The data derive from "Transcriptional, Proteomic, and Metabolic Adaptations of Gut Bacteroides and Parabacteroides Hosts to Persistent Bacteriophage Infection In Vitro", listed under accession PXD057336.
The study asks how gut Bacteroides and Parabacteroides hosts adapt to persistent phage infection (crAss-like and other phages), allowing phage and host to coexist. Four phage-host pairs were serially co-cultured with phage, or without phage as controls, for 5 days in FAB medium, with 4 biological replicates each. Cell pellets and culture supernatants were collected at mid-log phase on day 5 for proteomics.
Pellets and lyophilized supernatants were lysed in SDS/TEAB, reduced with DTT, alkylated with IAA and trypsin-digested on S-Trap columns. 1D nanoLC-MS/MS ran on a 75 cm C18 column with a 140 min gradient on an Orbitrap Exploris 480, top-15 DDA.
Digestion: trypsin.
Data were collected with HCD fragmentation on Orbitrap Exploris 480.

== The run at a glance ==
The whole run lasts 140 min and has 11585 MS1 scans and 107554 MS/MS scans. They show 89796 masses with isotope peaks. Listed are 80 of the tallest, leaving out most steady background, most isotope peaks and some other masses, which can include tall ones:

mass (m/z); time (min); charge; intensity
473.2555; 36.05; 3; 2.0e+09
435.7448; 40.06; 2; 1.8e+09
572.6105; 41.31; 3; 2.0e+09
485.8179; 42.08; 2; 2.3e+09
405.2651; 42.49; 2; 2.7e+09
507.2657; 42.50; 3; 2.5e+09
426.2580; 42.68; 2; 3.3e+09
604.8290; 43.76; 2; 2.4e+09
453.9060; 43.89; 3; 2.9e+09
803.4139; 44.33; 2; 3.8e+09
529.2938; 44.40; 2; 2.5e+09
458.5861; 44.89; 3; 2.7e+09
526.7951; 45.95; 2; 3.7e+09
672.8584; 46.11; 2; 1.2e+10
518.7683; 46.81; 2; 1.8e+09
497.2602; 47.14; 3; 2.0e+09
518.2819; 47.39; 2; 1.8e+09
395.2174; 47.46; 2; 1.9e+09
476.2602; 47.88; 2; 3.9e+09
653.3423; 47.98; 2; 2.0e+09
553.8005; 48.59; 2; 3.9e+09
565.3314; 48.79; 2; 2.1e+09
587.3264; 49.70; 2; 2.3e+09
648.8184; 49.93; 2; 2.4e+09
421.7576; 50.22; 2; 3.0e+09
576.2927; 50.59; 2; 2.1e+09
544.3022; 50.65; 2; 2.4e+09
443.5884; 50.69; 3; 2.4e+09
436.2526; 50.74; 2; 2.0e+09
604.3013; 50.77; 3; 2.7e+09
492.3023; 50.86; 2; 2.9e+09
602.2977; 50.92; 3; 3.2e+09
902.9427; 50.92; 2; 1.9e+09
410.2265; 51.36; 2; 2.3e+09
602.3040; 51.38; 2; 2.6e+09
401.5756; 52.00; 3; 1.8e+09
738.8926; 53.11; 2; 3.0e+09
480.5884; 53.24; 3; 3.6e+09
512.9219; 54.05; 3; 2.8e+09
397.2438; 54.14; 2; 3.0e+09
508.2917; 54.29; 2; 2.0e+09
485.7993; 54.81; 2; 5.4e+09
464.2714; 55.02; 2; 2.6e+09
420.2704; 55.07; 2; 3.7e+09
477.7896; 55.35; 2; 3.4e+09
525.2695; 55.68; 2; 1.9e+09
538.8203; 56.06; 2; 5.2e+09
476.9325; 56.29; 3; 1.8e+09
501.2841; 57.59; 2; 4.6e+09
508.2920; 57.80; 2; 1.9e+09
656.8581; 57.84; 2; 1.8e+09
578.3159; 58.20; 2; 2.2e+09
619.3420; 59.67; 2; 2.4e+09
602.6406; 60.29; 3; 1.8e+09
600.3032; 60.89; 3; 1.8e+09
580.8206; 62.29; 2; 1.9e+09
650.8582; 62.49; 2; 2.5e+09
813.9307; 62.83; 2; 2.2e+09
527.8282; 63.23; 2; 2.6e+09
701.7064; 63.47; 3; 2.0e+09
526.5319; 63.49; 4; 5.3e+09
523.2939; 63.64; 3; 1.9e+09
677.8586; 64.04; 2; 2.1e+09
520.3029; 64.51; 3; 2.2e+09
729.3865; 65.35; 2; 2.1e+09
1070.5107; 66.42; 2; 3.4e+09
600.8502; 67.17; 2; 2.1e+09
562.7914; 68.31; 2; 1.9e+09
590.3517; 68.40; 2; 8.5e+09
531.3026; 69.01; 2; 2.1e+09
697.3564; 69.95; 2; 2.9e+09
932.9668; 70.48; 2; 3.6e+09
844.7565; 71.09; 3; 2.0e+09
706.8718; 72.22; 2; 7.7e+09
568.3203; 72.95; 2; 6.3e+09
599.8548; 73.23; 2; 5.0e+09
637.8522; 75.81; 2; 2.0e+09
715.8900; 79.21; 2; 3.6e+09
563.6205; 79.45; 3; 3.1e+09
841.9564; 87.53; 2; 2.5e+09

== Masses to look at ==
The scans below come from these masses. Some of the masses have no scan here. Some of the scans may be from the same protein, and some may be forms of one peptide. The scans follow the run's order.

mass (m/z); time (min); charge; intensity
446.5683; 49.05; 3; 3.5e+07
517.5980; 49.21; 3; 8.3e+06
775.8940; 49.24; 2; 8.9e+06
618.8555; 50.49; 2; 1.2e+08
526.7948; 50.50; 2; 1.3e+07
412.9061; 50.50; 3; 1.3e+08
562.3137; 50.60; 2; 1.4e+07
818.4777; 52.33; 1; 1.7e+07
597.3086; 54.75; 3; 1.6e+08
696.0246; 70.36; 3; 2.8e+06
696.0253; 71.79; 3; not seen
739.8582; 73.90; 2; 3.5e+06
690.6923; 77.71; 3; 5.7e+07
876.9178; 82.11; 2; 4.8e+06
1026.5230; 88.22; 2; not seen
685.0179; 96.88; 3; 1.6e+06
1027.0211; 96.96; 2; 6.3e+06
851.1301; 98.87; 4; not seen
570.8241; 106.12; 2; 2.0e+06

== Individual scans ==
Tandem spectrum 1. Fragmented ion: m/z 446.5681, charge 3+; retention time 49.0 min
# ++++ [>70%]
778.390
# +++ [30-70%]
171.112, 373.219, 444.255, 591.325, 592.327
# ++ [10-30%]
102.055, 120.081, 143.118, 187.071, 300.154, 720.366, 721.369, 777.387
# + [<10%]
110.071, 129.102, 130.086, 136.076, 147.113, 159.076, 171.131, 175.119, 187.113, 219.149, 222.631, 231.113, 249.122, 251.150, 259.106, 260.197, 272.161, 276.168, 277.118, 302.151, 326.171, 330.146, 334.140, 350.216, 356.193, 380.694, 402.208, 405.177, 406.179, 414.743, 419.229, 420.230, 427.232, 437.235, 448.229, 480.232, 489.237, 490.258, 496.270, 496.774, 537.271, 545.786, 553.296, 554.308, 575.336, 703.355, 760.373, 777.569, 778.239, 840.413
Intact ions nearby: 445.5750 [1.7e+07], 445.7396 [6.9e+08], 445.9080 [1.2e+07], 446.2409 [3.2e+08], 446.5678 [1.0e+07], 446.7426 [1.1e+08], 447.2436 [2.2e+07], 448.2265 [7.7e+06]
Peak assignments: none made
Sequences that fit: unknown

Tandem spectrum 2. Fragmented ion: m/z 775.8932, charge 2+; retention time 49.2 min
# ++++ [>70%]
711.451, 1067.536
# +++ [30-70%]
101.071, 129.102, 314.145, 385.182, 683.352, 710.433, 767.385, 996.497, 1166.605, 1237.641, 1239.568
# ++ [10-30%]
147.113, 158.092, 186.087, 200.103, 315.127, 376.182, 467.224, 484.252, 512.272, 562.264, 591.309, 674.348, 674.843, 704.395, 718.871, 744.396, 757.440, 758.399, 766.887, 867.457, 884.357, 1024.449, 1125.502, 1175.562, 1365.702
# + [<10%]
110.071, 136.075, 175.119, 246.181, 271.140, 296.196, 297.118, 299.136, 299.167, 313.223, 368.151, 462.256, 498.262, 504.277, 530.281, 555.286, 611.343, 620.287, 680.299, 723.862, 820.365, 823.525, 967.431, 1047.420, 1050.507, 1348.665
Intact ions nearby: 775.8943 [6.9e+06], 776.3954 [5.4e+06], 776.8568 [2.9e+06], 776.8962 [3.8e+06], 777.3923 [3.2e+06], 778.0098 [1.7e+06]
Peak assignments:
ion	m/z
y9+	1067.536
y11+	1237.641
y10+	1166.605
b4+	385.182
b3+	314.145
imm(Q)	101.071
p-NH3++	767.385
y1-H2O+	129.102
y8+	996.497
y12++	683.352
b2+	186.087
y7+	867.457
y12-NH3++	674.843
y5+	591.309
a2+	158.092
int AQ	200.103
y6+	704.395
y1+	147.113
b5+	484.252
y12+	1365.702
p-H2O++	766.887
y13++	718.871
y12-H2O++	674.348
y3+	376.182
b5-NH3+	467.224
imm(Y)	136.075
y4+	504.277
b3-NH3+	297.118
y12-NH3+	1348.665
int AQA	271.140
b6+	555.286
y9-NH3+	1050.507
Sequences that fit:
- NAQAVAEYLSKNDK	confident
Likely interfering peptide: TLHPDNM(ox)AAGPASYGM(ox)TDTMGR/3 at m/z 776.00, with y1+ 175.119, y6+ 680.299, y8+ 884.357, b9+ 967.431, b10+ 1024.449, y9+ 1047.420

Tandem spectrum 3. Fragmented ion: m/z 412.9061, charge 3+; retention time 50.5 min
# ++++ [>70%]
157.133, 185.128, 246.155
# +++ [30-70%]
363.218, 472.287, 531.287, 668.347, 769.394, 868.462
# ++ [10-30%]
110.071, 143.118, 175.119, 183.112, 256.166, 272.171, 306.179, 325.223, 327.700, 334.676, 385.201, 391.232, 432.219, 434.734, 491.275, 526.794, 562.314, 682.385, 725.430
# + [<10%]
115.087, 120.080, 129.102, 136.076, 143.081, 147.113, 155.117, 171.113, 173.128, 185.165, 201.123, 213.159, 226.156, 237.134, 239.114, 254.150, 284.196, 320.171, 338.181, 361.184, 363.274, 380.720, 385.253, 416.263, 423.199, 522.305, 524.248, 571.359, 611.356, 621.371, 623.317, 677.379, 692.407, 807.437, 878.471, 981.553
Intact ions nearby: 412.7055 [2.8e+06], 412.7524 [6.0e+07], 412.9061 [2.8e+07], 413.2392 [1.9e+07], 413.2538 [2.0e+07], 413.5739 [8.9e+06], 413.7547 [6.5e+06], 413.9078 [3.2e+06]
Peak assignments:
ion	m/z
y2+	246.155
a2+	157.133
b2+	185.128
y7+	769.394
y6+	668.347
y5+	531.287
y8+	868.462
y6++	334.676
y7++	385.201
y8++	434.734
y10++	526.794
b3+	256.166
y4+	432.219
y11++	562.314
imm(H)	110.071
int VT-H2O	183.112
y1+	175.119
y9++	491.275
int VA-CO	143.118
int VT	201.123
int VTH	338.181
int VA	171.113
int IV-CO	185.165
int TH	239.114
int VT-CO	173.128
int HVAD	423.199
int AIV	284.196
int AA	143.081
int HV	237.134
y3+	361.184
int AA-CO	115.087
int IV	213.159
y9+	981.553
int VTH-H2O	320.171
Sequences that fit:
- LAAIVTHVADAR	confident

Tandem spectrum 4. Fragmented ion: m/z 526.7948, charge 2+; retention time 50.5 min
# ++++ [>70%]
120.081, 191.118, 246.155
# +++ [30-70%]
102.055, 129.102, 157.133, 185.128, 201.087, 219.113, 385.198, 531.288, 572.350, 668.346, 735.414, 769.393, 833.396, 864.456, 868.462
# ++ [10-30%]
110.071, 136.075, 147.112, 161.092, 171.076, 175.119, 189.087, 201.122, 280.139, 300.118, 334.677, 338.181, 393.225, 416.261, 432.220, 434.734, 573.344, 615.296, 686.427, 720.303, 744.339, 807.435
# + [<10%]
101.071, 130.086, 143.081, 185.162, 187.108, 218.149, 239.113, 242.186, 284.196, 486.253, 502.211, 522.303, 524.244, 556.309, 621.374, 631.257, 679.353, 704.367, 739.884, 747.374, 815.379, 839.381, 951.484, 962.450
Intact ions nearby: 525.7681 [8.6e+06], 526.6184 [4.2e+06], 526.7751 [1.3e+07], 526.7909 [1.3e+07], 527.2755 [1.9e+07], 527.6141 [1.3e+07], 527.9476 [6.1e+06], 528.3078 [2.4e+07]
Compared with scan 3, the neutral mass is about 184.12 Da lighter. The peaks in common include that scan's y4+, y5+, y6+, y6++, y7+, y7++, y8+ and y8++.
Peak assignments:
ion	m/z
y2+	246.155
y7+	769.393
a2+	157.133
b2+	185.128
y8+	868.462
y6+	668.346
y5+	531.288
y7++	385.198
y8++	434.734
y6++	334.677
imm(H)	110.071
y4+	432.220
y1+	175.119
b8+	807.435
int VTH	338.181
b3+	284.196
b6+	621.374
b5+	522.303
Sequences that fit:
- AIVTHVADAR	confident

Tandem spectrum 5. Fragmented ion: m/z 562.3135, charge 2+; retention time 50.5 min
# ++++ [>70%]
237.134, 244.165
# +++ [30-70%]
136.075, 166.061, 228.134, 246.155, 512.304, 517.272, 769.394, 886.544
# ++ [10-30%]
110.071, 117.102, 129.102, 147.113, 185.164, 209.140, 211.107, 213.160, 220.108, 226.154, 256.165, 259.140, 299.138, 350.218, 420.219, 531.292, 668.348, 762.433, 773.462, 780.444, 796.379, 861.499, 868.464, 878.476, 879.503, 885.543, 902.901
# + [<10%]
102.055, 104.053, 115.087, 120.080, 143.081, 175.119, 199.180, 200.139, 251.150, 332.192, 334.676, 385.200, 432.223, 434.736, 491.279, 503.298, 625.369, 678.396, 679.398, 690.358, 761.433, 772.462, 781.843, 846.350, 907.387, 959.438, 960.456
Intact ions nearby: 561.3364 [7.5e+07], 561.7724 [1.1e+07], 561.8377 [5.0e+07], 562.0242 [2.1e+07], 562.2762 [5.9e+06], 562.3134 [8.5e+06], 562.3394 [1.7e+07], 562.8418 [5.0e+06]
Compared with scan 4, the neutral mass is about 71.04 Da heavier. The peaks in common include that scan's y4+, y5+, y6+, y6++, y7+, y7++, y8+ and y8++. Moved by the same mass: that scan's b2+ to 256.165 (b3+ here), b8+ to 878.476 (b9+ here).
Peak assignments:
ion	m/z
y2+	246.155
y7+	769.394
imm(H)	110.071
y8+	868.464
y6+	668.348
b3+	256.165
b9+	878.476
y5+	531.292
y7++	385.200
y8++	434.736
b2+	143.081
y6++	334.676
y9++	491.279
a2+	115.087
y1+	175.119
y4+	432.223
Sequences that fit:
- AAIVTHVADAR	confident

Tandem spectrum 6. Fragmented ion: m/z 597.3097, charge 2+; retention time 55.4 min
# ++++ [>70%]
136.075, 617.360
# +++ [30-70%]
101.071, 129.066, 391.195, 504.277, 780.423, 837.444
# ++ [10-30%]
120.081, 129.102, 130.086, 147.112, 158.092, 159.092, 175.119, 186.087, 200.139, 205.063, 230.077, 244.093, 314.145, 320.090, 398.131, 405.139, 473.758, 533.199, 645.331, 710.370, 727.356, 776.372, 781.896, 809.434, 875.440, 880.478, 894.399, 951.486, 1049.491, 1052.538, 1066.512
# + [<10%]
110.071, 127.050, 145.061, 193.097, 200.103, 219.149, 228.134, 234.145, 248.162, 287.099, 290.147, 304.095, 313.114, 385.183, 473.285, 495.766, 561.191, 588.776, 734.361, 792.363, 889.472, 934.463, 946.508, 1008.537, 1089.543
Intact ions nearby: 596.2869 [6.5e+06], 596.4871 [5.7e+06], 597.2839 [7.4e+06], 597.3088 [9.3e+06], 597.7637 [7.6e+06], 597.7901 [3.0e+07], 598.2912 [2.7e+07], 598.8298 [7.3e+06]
Against scan 2, the neutral mass is about 357.17 Da lighter. The peaks in common include scan 2's b2+, b3+, b4+ and y1+. Moved by the same mass: that scan's y5+ to 234.145 (y2+ here), y9+ to 710.370 (y6+ here), y10+ to 809.434 (y7+ here), y11+ to 880.478 (y8+ here), y12+ to 1008.537 (y9+ here).
Peak assignments:
ion	m/z
imm(Y)	136.075
imm(Q)	101.071
y1-H2O+	129.102
y8+	880.478
y6+	710.370
y1+	147.112
y7+	809.434
a2+	158.092
b3+	314.145
b2+	186.087
y1-NH3+	130.086
y9+	1008.537
y2+	234.145
y9-H2O++	495.766
b4+	385.183
Sequences that fit:
- NAQAVAEYLSK	confident
Likely interfering peptide: GADNGYLLTDR/2 at m/z 597.79, with b2+ 129.066, y1+ 175.119, b3+ 244.093, y2+ 290.147, y3+ 391.195, y4+ 504.277, y5+ 617.360, y6+ 780.423, y7+ 837.444, y8+ 951.486, y9+ 1066.512

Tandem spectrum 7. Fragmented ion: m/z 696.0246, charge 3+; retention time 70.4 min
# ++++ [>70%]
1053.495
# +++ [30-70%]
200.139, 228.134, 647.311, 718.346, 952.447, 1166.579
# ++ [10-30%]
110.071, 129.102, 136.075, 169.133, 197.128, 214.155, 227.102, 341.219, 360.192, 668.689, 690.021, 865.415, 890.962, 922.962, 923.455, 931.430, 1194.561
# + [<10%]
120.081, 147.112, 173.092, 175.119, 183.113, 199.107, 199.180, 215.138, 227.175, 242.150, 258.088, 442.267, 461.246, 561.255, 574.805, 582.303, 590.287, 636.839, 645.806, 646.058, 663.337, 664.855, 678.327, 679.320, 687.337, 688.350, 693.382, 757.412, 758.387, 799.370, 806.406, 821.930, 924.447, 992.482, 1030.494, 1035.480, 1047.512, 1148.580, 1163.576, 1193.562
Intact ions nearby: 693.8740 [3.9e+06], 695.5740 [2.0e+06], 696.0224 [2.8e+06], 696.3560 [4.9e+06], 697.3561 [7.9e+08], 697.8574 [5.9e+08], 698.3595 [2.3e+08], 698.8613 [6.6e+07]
Peak assignments:
ion	m/z
p-H2O+++	690.021
y16++	922.962
y16-CH4SO++	890.962
a2+	214.155
y1+	175.119
y12++	693.382
y11++	636.839
b2+	242.150
y13++	757.412
y14++	821.930
Sequences that fit:
- QLSDEQLM(ox)EAGVRPDLIR	fairly confident

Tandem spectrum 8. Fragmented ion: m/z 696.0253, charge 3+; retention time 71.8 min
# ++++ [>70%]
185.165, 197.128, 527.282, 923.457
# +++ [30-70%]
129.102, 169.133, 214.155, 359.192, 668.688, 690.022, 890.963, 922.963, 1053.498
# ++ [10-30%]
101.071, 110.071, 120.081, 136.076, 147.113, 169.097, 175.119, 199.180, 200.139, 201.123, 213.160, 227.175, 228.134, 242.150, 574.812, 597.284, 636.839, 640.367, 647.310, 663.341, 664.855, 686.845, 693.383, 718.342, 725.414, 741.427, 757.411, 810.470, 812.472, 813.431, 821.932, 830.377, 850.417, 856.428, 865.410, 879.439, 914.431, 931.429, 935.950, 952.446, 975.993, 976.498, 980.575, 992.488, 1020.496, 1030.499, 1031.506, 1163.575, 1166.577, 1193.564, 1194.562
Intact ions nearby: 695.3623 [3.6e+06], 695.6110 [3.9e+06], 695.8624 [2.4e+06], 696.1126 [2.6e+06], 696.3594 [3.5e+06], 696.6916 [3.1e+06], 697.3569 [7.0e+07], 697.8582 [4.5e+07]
The same precursor as scan 7. The peaks in common include that scan's b2+, y1+, y11++, y12++, y13++, y14++ and y16++.
Peak assignments:
ion	m/z
p-H2O+++	690.022
y16++	922.963
a2+	214.155
y16-CH4SO++	890.963
y12++	693.383
y13++	757.411
int AGV	228.134
y11++	636.839
y14++	821.932
y1+	175.119
b2+	242.150
y15++	879.439
a1+	101.071
y13-CH4SO++	725.414
Sequences that fit:
- QLSDEQLM(ox)EAGVRPDLIR	fairly confident
Likely interfering peptide: VIETKEQPLDTDYHEAVAVIPAPDK/4 at m/z 695.36, with y1+ 147.113, b2+ 213.160, y3+ 359.192, y5+ 527.282, y6+ 640.367, y8+ 810.470, y10+ 980.575

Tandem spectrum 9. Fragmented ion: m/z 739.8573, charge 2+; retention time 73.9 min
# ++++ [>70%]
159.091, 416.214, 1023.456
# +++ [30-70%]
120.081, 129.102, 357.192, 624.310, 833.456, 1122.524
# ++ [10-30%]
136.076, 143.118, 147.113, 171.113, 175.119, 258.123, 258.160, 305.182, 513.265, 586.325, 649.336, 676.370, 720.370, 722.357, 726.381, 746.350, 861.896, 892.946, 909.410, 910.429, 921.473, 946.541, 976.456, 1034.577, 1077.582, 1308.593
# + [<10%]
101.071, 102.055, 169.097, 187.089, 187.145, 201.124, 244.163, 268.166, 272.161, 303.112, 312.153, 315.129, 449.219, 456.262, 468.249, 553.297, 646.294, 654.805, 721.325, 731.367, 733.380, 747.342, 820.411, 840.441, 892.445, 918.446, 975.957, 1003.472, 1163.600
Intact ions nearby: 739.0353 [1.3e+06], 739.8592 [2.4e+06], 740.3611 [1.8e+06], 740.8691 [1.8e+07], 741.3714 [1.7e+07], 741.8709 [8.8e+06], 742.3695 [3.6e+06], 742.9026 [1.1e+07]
Peak assignments:
ion	m/z
imm(W)	159.091
y4+	416.214
y9+	1023.456
y10+	1122.524
b3+	357.192
y1-H2O+	129.102
y8+	909.410
y7+	746.350
b2+	171.113
y1+	147.113
imm(Y)	136.076
a2+	143.118
y6+	586.325
y11+	1308.593
int AW	258.123
y11-NH3++	646.294
b4+	456.262
int GLP	268.166
y11++	654.805
Sequences that fit:
- VAWVNYC(cam)GLPGDK	confident

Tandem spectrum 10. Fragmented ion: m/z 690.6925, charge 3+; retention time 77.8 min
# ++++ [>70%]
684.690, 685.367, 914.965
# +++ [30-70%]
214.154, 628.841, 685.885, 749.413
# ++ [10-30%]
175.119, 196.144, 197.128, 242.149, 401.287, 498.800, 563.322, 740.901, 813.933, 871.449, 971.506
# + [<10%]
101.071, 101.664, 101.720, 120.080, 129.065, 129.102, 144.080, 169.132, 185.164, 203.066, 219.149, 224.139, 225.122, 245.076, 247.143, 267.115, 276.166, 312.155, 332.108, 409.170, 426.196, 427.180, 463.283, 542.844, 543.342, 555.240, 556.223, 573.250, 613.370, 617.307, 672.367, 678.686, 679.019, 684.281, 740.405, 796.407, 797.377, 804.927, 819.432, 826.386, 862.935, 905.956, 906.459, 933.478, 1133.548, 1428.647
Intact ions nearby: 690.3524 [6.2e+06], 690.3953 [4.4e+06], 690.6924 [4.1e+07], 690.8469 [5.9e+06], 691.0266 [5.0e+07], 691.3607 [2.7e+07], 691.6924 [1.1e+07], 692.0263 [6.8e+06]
Relative to scan 7, this peptide measures about 16.00 Da lighter. Recurring here: scan 7's b2+ and y1+. Moved by the same mass, divided by the ion's charge: that scan's y11++ to 628.841, y13++ to 749.413, y14++ to 813.933, y16++ to 914.965.
Peak assignments:
ion	m/z
p-H2O+++	684.690
y16++	914.965
y11++	628.841
a2+	214.154
y13++	749.413
y14++	813.933
y15++	871.449
y9++	498.800
y10++	563.322
y3+	401.287
b2+	242.149
y1+	175.119
y13-NH3++	740.901
y17++	971.506
b2-NH3+	225.122
b4-NH3+	427.180
b2-H2O+	224.139
y14-H2O++	804.927
a1+	101.071
b5-NH3+	556.223
int SD	203.066
b3-NH3+	312.155
int SDE	332.108
int DE	245.076
y8++	463.283
b4-H2O+	426.196
y16-H2O++ iso1	906.459
int AG	129.065
y13-H2O++	740.405
y16-H2O++	905.956
y5+	613.370
b6-NH3+	684.281
b15-H2O++	826.386
b5-H2O+	555.240
y15-NH3++	862.935
b5+	573.250
Sequences that fit:
- QLSDEQLMEAGVRPDLIR	confident

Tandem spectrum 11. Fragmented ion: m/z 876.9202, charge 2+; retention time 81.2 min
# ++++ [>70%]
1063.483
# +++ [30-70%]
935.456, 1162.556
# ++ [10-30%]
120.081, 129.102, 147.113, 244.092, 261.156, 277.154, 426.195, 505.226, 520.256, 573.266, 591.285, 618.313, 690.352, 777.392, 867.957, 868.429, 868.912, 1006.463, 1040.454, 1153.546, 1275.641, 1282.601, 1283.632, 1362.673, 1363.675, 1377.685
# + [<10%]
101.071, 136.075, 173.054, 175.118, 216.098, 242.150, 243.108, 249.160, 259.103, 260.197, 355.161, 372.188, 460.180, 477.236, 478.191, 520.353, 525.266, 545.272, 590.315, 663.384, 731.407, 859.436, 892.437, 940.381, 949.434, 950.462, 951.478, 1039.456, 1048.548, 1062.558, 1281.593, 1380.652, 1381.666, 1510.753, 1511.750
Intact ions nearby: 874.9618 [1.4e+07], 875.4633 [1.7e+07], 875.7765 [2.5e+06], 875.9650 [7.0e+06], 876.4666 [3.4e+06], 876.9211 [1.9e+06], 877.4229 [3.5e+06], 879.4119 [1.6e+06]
Peak assignments: none made
Sequences that fit: none found

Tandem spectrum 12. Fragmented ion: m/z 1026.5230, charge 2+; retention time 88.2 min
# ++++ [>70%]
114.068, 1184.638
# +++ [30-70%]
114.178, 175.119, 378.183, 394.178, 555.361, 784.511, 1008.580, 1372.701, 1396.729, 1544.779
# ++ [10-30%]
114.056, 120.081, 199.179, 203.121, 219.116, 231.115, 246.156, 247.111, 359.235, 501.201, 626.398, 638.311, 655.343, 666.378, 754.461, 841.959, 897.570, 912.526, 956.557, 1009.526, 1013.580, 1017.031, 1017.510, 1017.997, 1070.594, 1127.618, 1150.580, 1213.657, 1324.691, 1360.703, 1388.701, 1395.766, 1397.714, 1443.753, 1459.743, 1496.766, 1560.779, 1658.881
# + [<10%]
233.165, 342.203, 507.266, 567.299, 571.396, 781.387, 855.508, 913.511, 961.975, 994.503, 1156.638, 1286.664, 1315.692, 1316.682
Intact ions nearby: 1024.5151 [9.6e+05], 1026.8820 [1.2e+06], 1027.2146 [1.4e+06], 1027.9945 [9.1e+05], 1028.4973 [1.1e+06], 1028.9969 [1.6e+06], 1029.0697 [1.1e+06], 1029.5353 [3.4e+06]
Peak assignments:
ion	m/z
y14+	1184.638
y5+	555.361
b3+	394.178
y16+	1372.701
y1+	175.119
y18+	1544.779
p-NH3++	1017.510
y10+	912.526
b2+	247.111
y13+	1127.618
y2+	246.156
y17+	1443.753
y8+	754.461
y12+	1070.594
y6+	626.398
imm(F)	120.081
a2+	219.116
p-H2O++	1017.031
y3+	359.235
y11+	1013.580
y9+	855.508
b4+	507.266
y15+	1315.692
Sequences that fit:
- M(ox)VFITAGMGGGTGTGAAPVIAR picked at isotope +1	fairly confident

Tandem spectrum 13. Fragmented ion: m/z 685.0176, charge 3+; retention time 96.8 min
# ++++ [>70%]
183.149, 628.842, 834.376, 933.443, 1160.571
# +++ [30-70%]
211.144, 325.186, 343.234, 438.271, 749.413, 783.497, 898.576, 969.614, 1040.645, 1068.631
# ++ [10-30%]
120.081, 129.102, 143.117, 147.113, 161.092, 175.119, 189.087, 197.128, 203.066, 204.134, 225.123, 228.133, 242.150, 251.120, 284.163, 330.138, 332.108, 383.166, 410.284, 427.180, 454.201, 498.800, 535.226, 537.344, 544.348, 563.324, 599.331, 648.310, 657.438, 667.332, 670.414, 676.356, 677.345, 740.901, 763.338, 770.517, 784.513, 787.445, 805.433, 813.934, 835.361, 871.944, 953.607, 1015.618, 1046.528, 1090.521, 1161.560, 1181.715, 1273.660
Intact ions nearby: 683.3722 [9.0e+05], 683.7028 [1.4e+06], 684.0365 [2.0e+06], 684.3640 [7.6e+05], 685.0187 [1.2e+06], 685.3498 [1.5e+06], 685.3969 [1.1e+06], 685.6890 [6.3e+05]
Against scan 10, the neutral mass is about 17.02 Da lighter. The peaks in common include scan 10's y1+, y9++, y10++, y11++, y13++ and y14++. Moved by the same mass: that scan's b2+ to 225.123.
Peak assignments:
ion	m/z
y11++	628.842
y13++	749.413
y10++	563.324
y9++	498.800
y14++	813.934
a2+	197.128
a3+	284.163
b4+	427.180
y13-NH3++	740.901
y1+	175.119
b2+	225.123
Sequences that fit:
- (pyro)-QLSDEQLMEAGVRPDLIR	fairly confident
Likely interfering peptide: STIDGLILDVPVK/2 at m/z 685.40, with y1+ 147.113, b2+ 189.087, y3+ 343.234, y6+ 670.414, y7+ 783.497, y9+ 953.607, y10+ 1068.631, y11+ 1181.715

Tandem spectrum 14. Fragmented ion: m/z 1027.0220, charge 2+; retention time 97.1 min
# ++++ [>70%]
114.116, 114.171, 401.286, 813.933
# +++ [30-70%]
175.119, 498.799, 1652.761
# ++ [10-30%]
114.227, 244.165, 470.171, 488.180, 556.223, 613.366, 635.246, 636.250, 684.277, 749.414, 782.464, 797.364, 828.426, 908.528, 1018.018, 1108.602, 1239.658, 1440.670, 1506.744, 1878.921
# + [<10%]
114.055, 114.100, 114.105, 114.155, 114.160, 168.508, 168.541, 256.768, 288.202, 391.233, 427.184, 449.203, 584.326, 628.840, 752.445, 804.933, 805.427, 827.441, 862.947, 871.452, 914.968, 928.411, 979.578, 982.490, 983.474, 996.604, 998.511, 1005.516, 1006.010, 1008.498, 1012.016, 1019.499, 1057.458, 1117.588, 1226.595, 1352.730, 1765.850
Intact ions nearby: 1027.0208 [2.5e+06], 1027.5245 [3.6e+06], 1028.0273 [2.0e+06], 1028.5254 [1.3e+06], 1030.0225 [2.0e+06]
The same neutral mass as scan 13, in a different charge state and at about the same time. Recurring here: that scan's b4+, y1+, y9++, y11++, y13++ and y14++.
Peak assignments:
ion	m/z
y14++	813.933
y3+	401.286
b15+	1652.761
y1+	175.119
y9++	498.799
p-H2O++	1018.018
y13++	749.414
b7+	797.364
y5+	613.366
b17+	1878.921
y11-NH3+	1239.658
b6+	684.277
b5+	556.223
b13+	1440.670
y8-NH3+	908.528
y10-NH3+	1108.602
y9-NH3+	979.578
y6-NH3+	752.445
y12-NH3+	1352.730
y9+	996.604
y14-NH3++	805.427
b4+	427.184
y15++	871.452
y14-H2O++	804.933
y11++	628.840
b16+	1765.850
y16++	914.968
b8+	928.411
y15-NH3++	862.947
y2+	288.202
b9+	1057.458
Sequences that fit:
- (pyro)-QLSDEQLMEAGVRPDLIR	confident

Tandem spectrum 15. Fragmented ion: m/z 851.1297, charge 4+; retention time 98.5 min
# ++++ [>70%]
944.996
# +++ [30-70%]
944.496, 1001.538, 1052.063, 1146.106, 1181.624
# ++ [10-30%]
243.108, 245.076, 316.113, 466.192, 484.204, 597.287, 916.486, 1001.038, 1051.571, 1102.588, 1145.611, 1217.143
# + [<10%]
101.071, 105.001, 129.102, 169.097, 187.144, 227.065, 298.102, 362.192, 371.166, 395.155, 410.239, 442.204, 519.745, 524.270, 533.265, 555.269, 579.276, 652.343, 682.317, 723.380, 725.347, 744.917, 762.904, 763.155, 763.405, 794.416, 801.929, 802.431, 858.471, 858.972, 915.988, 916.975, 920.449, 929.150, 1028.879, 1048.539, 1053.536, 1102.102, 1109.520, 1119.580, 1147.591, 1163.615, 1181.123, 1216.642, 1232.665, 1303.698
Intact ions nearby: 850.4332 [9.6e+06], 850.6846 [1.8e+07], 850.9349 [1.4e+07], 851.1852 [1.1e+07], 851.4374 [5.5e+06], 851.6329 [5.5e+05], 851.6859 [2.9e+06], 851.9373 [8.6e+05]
Peak assignments: none made
Sequences that fit: unassigned
Several fragments fit a peptide of similar m/z: EDAPAIQNQAASTTLGDIDALAALKEQMEAGKK/4 at m/z 850.43, with b2+ 245.076, b3+ 316.113, b5+ 484.204, b6+ 597.287, b7+ 725.347, y8+ 920.449, y9+ 1048.539, b11+ 1109.520, y11+ 1232.665, y12+ 1303.698

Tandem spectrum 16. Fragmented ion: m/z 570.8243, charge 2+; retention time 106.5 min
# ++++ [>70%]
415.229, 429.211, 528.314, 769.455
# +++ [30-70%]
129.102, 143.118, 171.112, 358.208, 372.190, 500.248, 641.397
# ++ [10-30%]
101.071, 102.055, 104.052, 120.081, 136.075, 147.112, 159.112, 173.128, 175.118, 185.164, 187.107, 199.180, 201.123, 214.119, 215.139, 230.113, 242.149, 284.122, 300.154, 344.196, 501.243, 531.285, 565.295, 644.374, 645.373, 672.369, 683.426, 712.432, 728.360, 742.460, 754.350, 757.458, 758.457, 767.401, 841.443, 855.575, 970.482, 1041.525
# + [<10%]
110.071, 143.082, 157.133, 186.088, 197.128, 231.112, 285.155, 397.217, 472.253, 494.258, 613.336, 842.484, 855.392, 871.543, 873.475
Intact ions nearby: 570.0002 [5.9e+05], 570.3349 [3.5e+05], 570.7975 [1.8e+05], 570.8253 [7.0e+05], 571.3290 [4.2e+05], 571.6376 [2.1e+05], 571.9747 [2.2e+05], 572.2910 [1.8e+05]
Peak assignments: none made
Sequences that fit: no confident match
Several fragments fit a peptide of similar m/z: VAELYAAFEK/2 at m/z 570.80, with y1+ 147.112, b2+ 171.112, b3+ 300.154, y4+ 494.258, y5+ 565.295, y6+ 728.360, y7+ 841.443, y8+ 970.482, y9+ 1041.525

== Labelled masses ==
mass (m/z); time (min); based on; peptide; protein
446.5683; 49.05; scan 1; unassigned; -
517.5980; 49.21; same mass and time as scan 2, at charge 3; NAQAVAEYLSKNDK; O-acetylhomoserine aminocarboxypropyltransferase/cysteine synthase (A0A3E4KQE8)
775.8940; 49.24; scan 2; NAQAVAEYLSKNDK; O-acetylhomoserine aminocarboxypropyltransferase/cysteine synthase (A0A3E4KQE8)
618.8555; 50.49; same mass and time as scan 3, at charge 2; LAAIVTHVADAR; O-acetylhomoserine aminocarboxypropyltransferase/cysteine synthase (A0A3E4KQE8)
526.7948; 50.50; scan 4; AIVTHVADAR; O-acetylhomoserine aminocarboxypropyltransferase/cysteine synthase (A0A3E4KQE8)
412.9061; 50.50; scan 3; LAAIVTHVADAR; O-acetylhomoserine aminocarboxypropyltransferase/cysteine synthase (A0A3E4KQE8)
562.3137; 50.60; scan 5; AAIVTHVADAR; O-acetylhomoserine aminocarboxypropyltransferase/cysteine synthase (A0A3E4KQE8)
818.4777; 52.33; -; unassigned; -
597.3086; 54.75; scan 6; NAQAVAEYLSK; O-acetylhomoserine aminocarboxypropyltransferase/cysteine synthase (A0A3E4KQE8)
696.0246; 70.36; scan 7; QLSDEQLM(ox)EAGVRPDLIR; O-acetylhomoserine aminocarboxypropyltransferase/cysteine synthase (A0A3E4KQE8)
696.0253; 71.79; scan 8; QLSDEQLM(ox)EAGVRPDLIR; O-acetylhomoserine aminocarboxypropyltransferase/cysteine synthase (A0A3E4KQE8)
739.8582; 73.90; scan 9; VAWVNYC(cam)GLPGDK; O-acetylhomoserine aminocarboxypropyltransferase/cysteine synthase (A0A3E4KQE8)
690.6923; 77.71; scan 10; QLSDEQLMEAGVRPDLIR; O-acetylhomoserine aminocarboxypropyltransferase/cysteine synthase (A0A3E4KQE8)
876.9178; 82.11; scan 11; unassigned; -
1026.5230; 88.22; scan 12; M(ox)VFITAGMGGGTGTGAAPVIAR picked at isotope +1; ftsZ
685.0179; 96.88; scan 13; (pyro)-QLSDEQLMEAGVRPDLIR; O-acetylhomoserine aminocarboxypropyltransferase/cysteine synthase (A0A3E4KQE8)
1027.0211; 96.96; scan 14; (pyro)-QLSDEQLMEAGVRPDLIR; O-acetylhomoserine aminocarboxypropyltransferase/cysteine synthase (A0A3E4KQE8)
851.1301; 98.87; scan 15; unassigned; -
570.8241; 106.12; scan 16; unassigned; -

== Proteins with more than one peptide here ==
- Scans 2, 3, 4, 5, 6, 7, 8, 9, 10, 13 and 14: 7 peptides of O-acetylhomoserine aminocarboxypropyltransferase/cysteine synthase (DWX27_17715, A0A3E4KQE8, Bacteroides intestinalis). These scans cover residues 301-327, 364-375 and 388-405 of its 426 residues.